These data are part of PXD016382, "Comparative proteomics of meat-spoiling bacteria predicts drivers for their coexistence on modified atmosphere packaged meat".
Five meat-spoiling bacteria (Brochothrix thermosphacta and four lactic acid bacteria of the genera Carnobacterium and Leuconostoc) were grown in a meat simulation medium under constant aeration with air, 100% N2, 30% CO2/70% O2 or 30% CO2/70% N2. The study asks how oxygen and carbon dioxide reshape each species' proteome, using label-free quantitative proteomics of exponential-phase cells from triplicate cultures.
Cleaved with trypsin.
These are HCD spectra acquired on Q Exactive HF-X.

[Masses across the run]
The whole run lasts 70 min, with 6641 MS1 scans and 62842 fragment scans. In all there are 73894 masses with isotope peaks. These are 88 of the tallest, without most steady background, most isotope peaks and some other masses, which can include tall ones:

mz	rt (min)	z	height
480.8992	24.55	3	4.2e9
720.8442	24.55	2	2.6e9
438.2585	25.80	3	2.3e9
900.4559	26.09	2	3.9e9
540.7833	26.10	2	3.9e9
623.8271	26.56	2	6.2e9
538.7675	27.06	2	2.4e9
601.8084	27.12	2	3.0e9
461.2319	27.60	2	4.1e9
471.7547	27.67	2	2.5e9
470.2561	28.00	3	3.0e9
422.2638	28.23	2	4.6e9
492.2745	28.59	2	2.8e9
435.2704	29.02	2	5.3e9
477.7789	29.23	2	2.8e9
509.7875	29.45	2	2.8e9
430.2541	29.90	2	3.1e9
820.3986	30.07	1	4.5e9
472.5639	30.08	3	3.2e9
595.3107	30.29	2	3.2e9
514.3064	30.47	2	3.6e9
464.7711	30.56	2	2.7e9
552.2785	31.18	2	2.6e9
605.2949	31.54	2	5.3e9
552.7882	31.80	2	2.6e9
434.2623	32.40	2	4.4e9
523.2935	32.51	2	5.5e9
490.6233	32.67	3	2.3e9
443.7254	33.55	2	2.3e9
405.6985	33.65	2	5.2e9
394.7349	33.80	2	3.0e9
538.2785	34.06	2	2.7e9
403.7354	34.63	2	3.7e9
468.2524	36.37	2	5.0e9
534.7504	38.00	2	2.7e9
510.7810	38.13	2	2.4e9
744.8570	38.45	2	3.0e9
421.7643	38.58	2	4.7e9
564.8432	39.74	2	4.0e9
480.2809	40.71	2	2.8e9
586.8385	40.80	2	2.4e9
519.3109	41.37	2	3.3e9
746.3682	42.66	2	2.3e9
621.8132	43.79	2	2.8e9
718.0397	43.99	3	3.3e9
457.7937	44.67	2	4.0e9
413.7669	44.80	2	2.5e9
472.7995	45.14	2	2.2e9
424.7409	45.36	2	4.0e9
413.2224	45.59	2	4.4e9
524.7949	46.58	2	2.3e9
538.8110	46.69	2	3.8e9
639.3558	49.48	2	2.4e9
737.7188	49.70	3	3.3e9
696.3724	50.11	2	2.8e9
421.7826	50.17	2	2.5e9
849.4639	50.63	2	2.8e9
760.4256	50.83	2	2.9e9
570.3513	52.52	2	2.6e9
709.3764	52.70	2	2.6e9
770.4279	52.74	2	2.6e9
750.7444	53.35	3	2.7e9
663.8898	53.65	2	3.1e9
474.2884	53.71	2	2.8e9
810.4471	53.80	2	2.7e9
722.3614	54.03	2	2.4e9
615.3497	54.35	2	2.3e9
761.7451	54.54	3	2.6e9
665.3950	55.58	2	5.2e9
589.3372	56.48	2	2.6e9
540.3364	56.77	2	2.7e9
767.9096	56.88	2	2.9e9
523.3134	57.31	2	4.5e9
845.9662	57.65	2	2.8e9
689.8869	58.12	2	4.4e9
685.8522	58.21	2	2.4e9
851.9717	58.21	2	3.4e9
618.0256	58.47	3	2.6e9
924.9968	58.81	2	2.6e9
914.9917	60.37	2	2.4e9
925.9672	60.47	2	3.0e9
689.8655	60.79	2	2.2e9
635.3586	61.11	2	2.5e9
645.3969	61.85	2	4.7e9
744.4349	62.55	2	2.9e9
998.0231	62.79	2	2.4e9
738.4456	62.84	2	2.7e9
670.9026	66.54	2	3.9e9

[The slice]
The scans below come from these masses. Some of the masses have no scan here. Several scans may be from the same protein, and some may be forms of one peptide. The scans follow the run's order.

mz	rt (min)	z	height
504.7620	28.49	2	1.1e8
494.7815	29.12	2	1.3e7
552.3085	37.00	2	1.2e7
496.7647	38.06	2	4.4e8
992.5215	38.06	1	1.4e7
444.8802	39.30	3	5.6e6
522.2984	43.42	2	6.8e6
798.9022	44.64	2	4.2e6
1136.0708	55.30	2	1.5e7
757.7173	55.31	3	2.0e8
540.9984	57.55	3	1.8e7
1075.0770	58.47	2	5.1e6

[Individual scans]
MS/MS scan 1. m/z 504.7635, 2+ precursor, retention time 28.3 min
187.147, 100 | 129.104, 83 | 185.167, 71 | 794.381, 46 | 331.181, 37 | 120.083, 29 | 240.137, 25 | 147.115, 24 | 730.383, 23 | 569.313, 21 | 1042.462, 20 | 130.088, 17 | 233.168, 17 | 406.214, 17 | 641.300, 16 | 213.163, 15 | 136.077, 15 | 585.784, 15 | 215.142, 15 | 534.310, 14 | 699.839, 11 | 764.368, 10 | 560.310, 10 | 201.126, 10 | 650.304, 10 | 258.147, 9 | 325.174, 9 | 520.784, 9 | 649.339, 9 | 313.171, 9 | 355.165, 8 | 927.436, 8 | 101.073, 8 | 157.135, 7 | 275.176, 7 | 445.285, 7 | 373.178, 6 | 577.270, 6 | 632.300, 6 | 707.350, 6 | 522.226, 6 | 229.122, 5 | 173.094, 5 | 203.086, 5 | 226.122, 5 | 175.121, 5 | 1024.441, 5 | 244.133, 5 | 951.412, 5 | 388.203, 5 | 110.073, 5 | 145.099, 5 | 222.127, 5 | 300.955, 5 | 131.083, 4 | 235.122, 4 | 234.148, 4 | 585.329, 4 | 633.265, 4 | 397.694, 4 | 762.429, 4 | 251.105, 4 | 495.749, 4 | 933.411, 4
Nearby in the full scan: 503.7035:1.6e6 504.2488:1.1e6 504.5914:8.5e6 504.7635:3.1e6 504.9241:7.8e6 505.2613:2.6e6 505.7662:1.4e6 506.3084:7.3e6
Shortlist:
* TLSM(+15.99)DGIQK | almost certain
Ions assigned: 101.073 (Imm-Q); 129.104 (y1-H2O); 130.088 (y1-NH3); 147.115 (y1); 187.147 (a2); 215.142 (b2); 258.147 (y2-NH3); 275.176 (y2); 397.694 (y7 2+); 445.285 (y4); 560.310 (y5); 707.350 (y6); 730.383 (y7-CH4SO); 794.381 (y7)

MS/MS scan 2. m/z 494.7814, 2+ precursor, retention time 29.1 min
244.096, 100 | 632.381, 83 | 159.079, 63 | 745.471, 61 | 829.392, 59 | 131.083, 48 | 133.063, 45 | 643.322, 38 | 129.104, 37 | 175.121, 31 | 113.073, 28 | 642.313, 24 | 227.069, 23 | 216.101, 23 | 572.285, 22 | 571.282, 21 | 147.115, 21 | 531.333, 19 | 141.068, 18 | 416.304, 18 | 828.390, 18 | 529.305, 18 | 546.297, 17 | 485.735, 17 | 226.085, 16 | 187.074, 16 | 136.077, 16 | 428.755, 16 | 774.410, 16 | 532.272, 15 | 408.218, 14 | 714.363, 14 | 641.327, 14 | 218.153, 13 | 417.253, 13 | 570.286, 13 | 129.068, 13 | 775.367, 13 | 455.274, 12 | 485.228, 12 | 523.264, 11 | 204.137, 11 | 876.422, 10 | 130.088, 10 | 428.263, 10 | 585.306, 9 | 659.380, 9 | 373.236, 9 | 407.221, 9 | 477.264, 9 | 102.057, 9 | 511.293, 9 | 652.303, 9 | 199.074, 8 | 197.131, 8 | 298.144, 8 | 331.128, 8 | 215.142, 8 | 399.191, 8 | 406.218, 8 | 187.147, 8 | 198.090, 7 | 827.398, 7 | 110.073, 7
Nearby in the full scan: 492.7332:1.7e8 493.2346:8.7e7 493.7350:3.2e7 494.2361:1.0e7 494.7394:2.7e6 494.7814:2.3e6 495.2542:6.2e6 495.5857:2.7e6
Shortlist:
* DQITDIKR | almost certain
Ions assigned: 175.121 (y1); 216.101 (a2); 226.085 (b2-H2O); 227.069 (b2-NH3); 244.096 (b2); 373.236 (y6 2+); 416.304 (y3); 428.263 (y7-H2O 2+); 428.755 (y7-NH3 2+); 531.333 (y4); 632.381 (y5); 745.471 (y6)
Apparently also in the isolation window: TNDIENVGK/2 at m/z 495.25, with 147.115 (y1); 204.137 (y2); 331.128 (b3); 417.253 (y4); 546.297 (y5); 659.380 (y6); 774.410 (y7)

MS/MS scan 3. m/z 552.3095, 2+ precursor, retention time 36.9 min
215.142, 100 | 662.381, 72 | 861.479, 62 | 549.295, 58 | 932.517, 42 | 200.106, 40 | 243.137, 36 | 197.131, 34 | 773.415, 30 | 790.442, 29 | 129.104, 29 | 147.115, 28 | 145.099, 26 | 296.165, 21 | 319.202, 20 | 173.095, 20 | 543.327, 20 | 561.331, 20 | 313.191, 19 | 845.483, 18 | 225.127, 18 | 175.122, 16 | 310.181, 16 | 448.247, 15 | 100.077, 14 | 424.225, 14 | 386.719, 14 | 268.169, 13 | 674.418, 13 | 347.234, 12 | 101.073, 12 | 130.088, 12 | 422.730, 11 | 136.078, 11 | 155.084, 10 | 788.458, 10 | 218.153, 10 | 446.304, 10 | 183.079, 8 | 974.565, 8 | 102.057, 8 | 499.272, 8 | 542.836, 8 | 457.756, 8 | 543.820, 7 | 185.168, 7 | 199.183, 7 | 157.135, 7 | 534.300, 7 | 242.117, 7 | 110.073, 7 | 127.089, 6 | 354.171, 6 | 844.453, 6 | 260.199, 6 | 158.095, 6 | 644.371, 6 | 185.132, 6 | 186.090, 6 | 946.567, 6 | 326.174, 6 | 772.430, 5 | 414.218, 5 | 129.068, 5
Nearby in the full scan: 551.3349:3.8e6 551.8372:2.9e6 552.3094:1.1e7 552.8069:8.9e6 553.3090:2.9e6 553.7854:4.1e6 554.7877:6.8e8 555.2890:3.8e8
Shortlist:
* ELAQLTETAK | almost certain
Ions assigned: 101.073 (Imm-Q); 102.057 (a1); 129.104 (y1-H2O); 130.088 (y1-NH3); 147.115 (y1); 157.135 (int. LA-CO); 185.132 (int. LA); 200.106 (int. AQ); 215.142 (a2); 218.153 (y2); 225.127 (b2-H2O); 243.137 (b2); 296.165 (b3-H2O); 313.191 (int. LAQ); 319.202 (y3); 386.719 (y7-H2O 2+); 422.730 (y8-NH3 2+); 424.225 (b4-H2O); 448.247 (y4); 549.295 (y5); 644.371 (y6-H2O); 662.381 (y6); 772.430 (y7-H2O); 773.415 (y7-NH3); 790.442 (y7); 844.453 (y8-NH3); 861.479 (y8); 974.565 (y9)
Apparently also in the isolation window: ATSGNIDVTVK/2 at m/z 552.81, with 173.095 (b2); 347.234 (y3); 446.304 (y4); 561.331 (y5); 674.418 (y6); 788.458 (y7); 845.483 (y8); 932.517 (y9)

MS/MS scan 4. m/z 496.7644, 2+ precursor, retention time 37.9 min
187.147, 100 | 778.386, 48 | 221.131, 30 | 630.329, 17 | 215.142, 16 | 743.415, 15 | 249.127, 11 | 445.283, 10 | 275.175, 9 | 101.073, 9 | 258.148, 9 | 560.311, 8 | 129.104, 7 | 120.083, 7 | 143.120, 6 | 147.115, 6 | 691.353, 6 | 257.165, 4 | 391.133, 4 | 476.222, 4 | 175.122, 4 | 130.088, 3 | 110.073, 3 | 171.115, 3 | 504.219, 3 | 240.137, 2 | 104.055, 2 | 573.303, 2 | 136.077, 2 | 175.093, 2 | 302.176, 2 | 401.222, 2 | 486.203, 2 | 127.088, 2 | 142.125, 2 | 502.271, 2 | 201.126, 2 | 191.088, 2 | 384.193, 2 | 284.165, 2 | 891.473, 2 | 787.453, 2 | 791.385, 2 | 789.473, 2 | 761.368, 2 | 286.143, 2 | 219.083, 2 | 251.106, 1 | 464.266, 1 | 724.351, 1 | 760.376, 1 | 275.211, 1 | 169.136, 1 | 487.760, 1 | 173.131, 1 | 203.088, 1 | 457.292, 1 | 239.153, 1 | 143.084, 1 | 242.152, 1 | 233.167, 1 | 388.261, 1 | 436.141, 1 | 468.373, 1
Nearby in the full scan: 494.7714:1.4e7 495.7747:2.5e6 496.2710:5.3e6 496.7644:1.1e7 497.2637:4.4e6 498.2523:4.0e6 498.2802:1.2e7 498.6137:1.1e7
Against scan 1, the neutral mass is about 16.00 Da lighter. Recurring here: that scan's b2, y1, y2, y4 and y5. Moved by the same mass: that scan's y6 to 691.353, y7 to 778.386.
Shortlist:
* TLSMDGIQK | almost certain
Ions assigned: 101.073 (Imm-Q); 104.055 (Imm-M); 129.104 (y1-H2O); 130.088 (y1-NH3); 143.120 (int. GI-CO); 147.115 (y1); 171.115 (int. GI); 173.131 (int. LS-CO); 187.147 (a2); 191.088 (int. SM-CO); 201.126 (int. LS); 215.142 (b2); 219.083 (int. SM); 242.152 (int. IQ); 257.165 (y2-H2O); 258.148 (y2-NH3); 275.175 (y2); 284.165 (b3-H2O); 286.143 (int. DGI); 302.176 (b3); 388.261 (y3); 391.133 (int. SMDG); 445.283 (y4); 487.760 (parent-H2O 2+); 560.311 (y5); 691.353 (y6); 760.376 (y7-H2O); 778.386 (y7); 891.473 (y8)

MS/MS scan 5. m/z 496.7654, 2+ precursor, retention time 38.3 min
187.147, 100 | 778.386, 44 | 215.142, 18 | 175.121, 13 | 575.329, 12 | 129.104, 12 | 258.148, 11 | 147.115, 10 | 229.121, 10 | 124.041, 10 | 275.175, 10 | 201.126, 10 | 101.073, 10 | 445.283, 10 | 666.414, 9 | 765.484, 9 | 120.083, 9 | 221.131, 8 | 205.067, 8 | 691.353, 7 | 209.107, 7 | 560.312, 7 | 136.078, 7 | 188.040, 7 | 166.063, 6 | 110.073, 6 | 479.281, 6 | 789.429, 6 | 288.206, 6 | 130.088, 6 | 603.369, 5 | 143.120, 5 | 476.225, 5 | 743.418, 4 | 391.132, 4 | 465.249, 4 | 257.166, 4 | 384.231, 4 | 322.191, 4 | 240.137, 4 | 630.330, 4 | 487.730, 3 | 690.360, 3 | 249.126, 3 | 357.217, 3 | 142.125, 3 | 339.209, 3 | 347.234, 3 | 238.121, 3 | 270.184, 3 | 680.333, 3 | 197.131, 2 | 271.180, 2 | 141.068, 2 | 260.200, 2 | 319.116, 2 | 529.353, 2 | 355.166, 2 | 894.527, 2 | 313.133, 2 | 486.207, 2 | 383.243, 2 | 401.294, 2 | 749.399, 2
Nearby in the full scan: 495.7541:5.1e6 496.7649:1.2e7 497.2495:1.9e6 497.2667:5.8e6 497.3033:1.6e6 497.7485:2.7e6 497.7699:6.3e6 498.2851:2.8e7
The same precursor as scan 4 and at about the same time. Recurring here: that scan's b2, y1, y2, y4, y5, y6 and y7.
Shortlist:
* TLSMDGIQK | almost certain
Ions assigned: 101.073 (Imm-Q); 129.104 (y1-H2O); 130.088 (y1-NH3); 147.115 (y1); 187.147 (a2); 197.131 (b2-H2O); 201.126 (int. LS); 215.142 (b2); 257.166 (y2-H2O); 258.148 (y2-NH3); 275.175 (y2); 391.132 (int. SMDG); 445.283 (y4); 560.312 (y5); 691.353 (y6); 778.386 (y7)
Apparently also in the isolation window: GM(+15.99)VDPMSIK/2 at m/z 497.25, with 205.067 (b2); 260.200 (y2); 347.234 (y3); 575.329 (y5); 690.360 (y6); 789.429 (y7)

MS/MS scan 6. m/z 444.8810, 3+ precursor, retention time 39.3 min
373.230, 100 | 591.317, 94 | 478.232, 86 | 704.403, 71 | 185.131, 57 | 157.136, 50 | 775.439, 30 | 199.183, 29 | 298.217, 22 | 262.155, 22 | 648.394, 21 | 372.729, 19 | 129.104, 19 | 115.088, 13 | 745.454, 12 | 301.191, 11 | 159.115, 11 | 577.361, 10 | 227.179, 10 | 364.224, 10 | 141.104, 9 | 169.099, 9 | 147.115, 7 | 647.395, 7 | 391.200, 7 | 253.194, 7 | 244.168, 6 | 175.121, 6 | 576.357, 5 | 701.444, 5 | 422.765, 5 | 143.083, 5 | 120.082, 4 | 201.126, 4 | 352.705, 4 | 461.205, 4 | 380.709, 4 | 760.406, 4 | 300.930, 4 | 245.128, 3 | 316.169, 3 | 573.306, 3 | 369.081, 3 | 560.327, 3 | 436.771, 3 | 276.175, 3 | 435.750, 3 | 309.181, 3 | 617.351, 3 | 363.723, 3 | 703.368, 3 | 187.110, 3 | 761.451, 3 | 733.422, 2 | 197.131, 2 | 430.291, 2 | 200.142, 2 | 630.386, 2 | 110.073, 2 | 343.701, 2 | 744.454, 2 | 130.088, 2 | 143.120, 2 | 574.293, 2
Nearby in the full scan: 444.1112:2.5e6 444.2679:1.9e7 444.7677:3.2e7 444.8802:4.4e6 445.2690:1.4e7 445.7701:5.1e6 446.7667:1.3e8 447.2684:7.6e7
Shortlist:
* NDDDIAELYHK | more likely than not
Ions assigned: 110.073 (Imm-H); 130.088 (y1-NH3); 147.115 (y1); 380.709 (y6 2+); 560.327 (y4); 760.406 (y6)

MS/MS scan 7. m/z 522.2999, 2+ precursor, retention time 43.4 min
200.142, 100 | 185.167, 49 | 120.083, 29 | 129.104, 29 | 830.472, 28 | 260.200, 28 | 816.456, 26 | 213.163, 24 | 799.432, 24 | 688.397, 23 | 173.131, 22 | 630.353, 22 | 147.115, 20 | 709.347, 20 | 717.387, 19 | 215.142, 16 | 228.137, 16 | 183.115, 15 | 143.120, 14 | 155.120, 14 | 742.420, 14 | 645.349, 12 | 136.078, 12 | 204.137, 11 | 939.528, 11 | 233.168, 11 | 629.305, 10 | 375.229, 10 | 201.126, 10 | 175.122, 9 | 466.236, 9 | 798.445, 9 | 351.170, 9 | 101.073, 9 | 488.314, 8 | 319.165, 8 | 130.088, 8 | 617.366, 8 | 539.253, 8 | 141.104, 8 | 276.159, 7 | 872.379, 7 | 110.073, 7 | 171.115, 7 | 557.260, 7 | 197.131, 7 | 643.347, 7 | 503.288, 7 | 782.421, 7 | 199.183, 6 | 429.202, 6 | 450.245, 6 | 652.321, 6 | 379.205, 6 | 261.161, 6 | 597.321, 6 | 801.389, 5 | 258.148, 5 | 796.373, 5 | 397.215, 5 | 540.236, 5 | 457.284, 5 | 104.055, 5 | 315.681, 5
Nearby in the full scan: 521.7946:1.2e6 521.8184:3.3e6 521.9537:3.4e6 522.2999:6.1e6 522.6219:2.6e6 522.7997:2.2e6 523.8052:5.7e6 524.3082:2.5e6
Shortlist:
* NIQAEIDLK | almost certain
Ions assigned: 101.073 (Imm-Q); 129.104 (y1-H2O); 130.088 (y1-NH3); 147.115 (y1); 200.142 (a2); 228.137 (b2); 260.200 (y2); 375.229 (y3); 429.202 (int. AEID); 488.314 (y4); 539.253 (b5-NH3); 688.397 (y6); 798.445 (y7-H2O); 799.432 (y7-NH3); 816.456 (y7)
Apparently also in the isolation window: SKQEIGVIGM(+15.99)AVMGK/3 at m/z 521.95, with 204.137 (y2); 643.347 (b6); 652.321 (y6); 709.347 (y7); 742.420 (b7)

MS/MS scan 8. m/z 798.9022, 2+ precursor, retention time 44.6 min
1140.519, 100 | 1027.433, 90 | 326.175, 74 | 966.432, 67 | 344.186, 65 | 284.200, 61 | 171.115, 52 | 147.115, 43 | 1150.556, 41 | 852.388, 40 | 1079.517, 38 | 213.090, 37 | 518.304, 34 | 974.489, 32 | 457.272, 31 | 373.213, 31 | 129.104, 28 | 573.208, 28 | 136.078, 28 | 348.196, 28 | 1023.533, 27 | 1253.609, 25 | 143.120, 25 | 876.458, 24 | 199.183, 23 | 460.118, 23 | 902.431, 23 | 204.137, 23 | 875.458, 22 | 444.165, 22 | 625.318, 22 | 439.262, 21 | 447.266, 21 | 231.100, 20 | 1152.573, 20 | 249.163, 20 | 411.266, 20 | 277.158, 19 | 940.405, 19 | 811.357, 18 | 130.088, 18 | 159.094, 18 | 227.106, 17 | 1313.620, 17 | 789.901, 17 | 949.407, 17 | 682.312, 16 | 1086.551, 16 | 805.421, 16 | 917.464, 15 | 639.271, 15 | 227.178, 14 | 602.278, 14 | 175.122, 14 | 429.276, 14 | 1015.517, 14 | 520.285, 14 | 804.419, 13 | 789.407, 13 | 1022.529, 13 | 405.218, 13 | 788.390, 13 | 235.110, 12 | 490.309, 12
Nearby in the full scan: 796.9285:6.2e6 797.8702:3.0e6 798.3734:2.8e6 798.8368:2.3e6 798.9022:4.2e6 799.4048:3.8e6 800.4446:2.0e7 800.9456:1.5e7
Shortlist:
* ETLIISEEYNEEK | highly likely
Ions assigned: 129.104 (y1-H2O); 130.088 (y1-NH3); 136.078 (Imm-Y); 147.115 (y1); 213.090 (b2-H2O); 231.100 (b2); 326.175 (b3-H2O); 344.186 (b3); 429.276 (a4); 439.262 (b4-H2O); 457.272 (b4); 682.312 (y5); 811.357 (y6); 940.405 (y7); 1027.433 (y8); 1140.519 (y9); 1253.609 (y10)
Apparently also in the isolation window: AVLYAINGGVDEM(+15.99)TK/2 at m/z 798.91, with 171.115 (b2); 284.200 (b3); 447.266 (b4); 518.304 (b5); 639.271 (y5); 852.388 (y8); 966.432 (y9); 1079.517 (y10); 1150.556 (y11); 1313.620 (y12)

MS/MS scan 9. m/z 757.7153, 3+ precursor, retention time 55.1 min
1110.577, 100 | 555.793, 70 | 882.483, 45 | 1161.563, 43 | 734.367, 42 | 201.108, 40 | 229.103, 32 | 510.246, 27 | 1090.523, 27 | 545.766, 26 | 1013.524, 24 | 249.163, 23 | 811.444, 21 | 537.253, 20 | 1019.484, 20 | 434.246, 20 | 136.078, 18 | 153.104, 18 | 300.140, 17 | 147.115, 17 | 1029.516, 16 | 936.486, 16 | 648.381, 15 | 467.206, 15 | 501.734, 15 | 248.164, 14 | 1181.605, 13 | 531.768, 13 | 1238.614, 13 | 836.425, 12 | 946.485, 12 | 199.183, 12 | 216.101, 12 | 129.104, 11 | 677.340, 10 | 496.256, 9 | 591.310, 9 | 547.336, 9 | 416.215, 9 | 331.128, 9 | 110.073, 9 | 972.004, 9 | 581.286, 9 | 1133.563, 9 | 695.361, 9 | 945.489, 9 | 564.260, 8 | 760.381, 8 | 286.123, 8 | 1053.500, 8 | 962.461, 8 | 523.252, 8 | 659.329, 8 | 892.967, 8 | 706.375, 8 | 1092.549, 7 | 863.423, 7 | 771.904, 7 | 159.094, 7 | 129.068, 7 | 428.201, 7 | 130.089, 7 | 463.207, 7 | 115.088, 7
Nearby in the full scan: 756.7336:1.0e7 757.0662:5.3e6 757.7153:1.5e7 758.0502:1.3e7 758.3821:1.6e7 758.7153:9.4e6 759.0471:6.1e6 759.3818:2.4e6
Shortlist:
* ANSGHPGLPMGAAPMAYTLWTK | almost certain
Ions assigned: 110.073 (Imm-H); 129.068 (int. GA); 129.104 (y1-H2O); 130.089 (y1-NH3); 136.078 (Imm-Y); 147.115 (y1); 159.094 (Imm-W); 201.108 (int. PM-CO); 229.103 (int. PM); 248.164 (y2); 286.123 (int. PMG); 300.140 (int. APM); 416.215 (b9 2+); 428.201 (int. PMGAA); 434.246 (y3); 463.207 (int. PMAY); 467.206 (b5); 501.734 (b11-NH3 2+); 510.246 (b11 2+); 537.253 (b12-NH3 2+); 545.766 (b12 2+); 547.336 (y4); 555.793 (y9 2+); 564.260 (b6); 581.286 (b13 2+); 591.310 (y10 2+); 648.381 (y5); 677.340 (int. PMAYTL); 706.375 (a8); 734.367 (b8); 760.381 (y14-H2O 2+); 811.444 (y6); 882.483 (y7); 962.461 (b10); 1013.524 (y8); 1019.484 (b11); 1090.523 (b12); 1110.577 (y9); 1133.563 (a13); 1161.563 (b13)

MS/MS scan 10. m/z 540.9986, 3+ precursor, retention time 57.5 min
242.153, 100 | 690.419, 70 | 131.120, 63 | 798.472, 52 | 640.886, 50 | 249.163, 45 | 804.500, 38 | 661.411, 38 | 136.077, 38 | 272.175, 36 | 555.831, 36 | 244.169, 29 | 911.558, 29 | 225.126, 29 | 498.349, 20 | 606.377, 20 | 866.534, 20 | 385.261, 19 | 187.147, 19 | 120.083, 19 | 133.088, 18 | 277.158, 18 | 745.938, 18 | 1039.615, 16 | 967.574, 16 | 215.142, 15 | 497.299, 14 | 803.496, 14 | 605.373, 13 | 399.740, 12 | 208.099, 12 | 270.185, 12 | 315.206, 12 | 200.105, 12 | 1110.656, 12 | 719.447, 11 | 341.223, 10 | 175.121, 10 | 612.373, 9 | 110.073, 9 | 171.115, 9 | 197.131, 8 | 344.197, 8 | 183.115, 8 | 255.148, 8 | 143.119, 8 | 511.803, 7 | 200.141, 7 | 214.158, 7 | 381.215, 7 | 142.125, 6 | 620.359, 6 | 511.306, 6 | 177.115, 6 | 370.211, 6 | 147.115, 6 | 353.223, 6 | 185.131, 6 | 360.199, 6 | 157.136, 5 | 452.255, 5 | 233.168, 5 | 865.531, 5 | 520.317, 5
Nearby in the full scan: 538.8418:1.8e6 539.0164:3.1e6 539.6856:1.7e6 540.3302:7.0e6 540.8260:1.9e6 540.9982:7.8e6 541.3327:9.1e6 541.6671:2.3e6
Shortlist:
* LQVGLAQLHYLLPR | almost certain
Ions assigned: 110.073 (Imm-H); 136.077 (Imm-Y); 143.119 (int. GL-CO); 157.136 (int. LA-CO); 171.115 (int. GL); 175.121 (y1); 185.131 (int. LA); 200.105 (int. AQ); 214.158 (a2); 225.126 (b2-NH3); 242.153 (b2); 249.163 (int. YL-CO); 255.148 (y2-NH3); 270.185 (int. VGL); 272.175 (y2); 277.158 (int. YL); 341.223 (b3); 370.211 (int. GLAQ); 381.215 (b4-NH3); 385.261 (y3); 399.740 (y6 2+); 498.349 (y4); 511.803 (y8-NH3 2+); 520.317 (y8 2+); 555.831 (y9 2+); 612.373 (y10 2+); 640.886 (y11 2+); 661.411 (y5); 690.419 (y12 2+); 745.938 (y13-NH3 2+); 798.472 (y6); 911.558 (y7); 1039.615 (y8); 1110.656 (y9)

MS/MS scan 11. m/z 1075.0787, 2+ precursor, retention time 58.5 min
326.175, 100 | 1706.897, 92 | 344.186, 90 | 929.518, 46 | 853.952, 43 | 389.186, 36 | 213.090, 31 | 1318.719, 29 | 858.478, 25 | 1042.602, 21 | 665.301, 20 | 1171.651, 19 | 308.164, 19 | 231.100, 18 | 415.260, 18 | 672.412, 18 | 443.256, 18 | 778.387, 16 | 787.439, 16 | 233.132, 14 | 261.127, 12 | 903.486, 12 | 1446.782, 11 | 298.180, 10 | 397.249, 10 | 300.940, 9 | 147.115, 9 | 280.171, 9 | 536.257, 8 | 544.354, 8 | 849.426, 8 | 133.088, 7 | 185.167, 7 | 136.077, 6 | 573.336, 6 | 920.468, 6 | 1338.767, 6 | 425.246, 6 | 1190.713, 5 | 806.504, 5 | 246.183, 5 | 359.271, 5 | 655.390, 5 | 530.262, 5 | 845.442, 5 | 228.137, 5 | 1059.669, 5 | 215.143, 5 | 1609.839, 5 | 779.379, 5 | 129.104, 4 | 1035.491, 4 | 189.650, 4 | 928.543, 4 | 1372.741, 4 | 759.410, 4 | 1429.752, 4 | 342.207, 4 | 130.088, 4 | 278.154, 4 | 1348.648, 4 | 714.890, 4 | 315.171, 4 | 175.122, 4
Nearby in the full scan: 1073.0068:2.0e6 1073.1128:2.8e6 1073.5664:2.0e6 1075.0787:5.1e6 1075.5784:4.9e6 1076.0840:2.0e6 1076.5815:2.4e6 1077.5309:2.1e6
Shortlist:
* ETLVPYQFEIAADQGGALVK | almost certain
Ions assigned: 129.104 (y1-H2O); 130.088 (y1-NH3); 136.077 (Imm-Y); 147.115 (y1); 213.090 (b2-H2O); 215.143 (int. TL); 231.100 (b2); 233.132 (int. PY-CO); 246.183 (y2); 261.127 (int. PY); 326.175 (b3-H2O); 344.186 (b3); 359.271 (y3); 389.186 (int. PYQ); 415.260 (a4); 425.246 (b4-H2O); 443.256 (b4); 536.257 (int. PYQF); 544.354 (y6); 655.390 (y7-NH3); 665.301 (int. PYQFE); 672.412 (y7); 714.890 (y14-H2O 2+); 778.387 (int. PYQFEI); 787.439 (y8); 845.442 (y16-NH3 2+); 853.952 (y16 2+); 858.478 (y9); 903.486 (y17 2+); 929.518 (y10); 1042.602 (y11); 1171.651 (y12); 1318.719 (y13); 1429.752 (y14-NH3); 1446.782 (y14); 1609.839 (y15); 1706.897 (y16)

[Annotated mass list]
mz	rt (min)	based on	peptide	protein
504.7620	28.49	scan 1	TLSM(+15.99)DGIQK	tkt
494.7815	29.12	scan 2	DQITDIKR	hflX
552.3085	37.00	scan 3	ELAQLTETAK	hflX
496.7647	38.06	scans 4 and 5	TLSMDGIQK	tkt
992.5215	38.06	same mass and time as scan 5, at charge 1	TLSMDGIQK	tkt
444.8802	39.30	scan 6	NDDDIAELYHK (uncertain)	hflX, if the peptide is right
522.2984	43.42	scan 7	NIQAEIDLK	hflX
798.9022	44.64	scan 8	ETLIISEEYNEEK	hflX
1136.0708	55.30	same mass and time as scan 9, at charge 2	ANSGHPGLPMGAAPMAYTLWTK	tkt
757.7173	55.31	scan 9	ANSGHPGLPMGAAPMAYTLWTK	tkt
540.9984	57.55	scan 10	LQVGLAQLHYLLPR	hflX
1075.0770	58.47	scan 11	ETLVPYQFEIAADQGGALVK	hflX

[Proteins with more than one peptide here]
- Scans 1, 4, 5 and 9: 2 peptides of Transketolase (tkt, A0AAW9JZU0). These scans cover residues 15-45 of its 663 residues.
- Scans 2, 3, 7, 8, 10 and 11: 6 peptides of GTPase HflX (hflX, A0AAW9JRV4). These scans cover residues 30-39, 92-100, 123-136, 170-177, 358-377 and 381-393 of its 415 residues. Scan 6 may belong here too.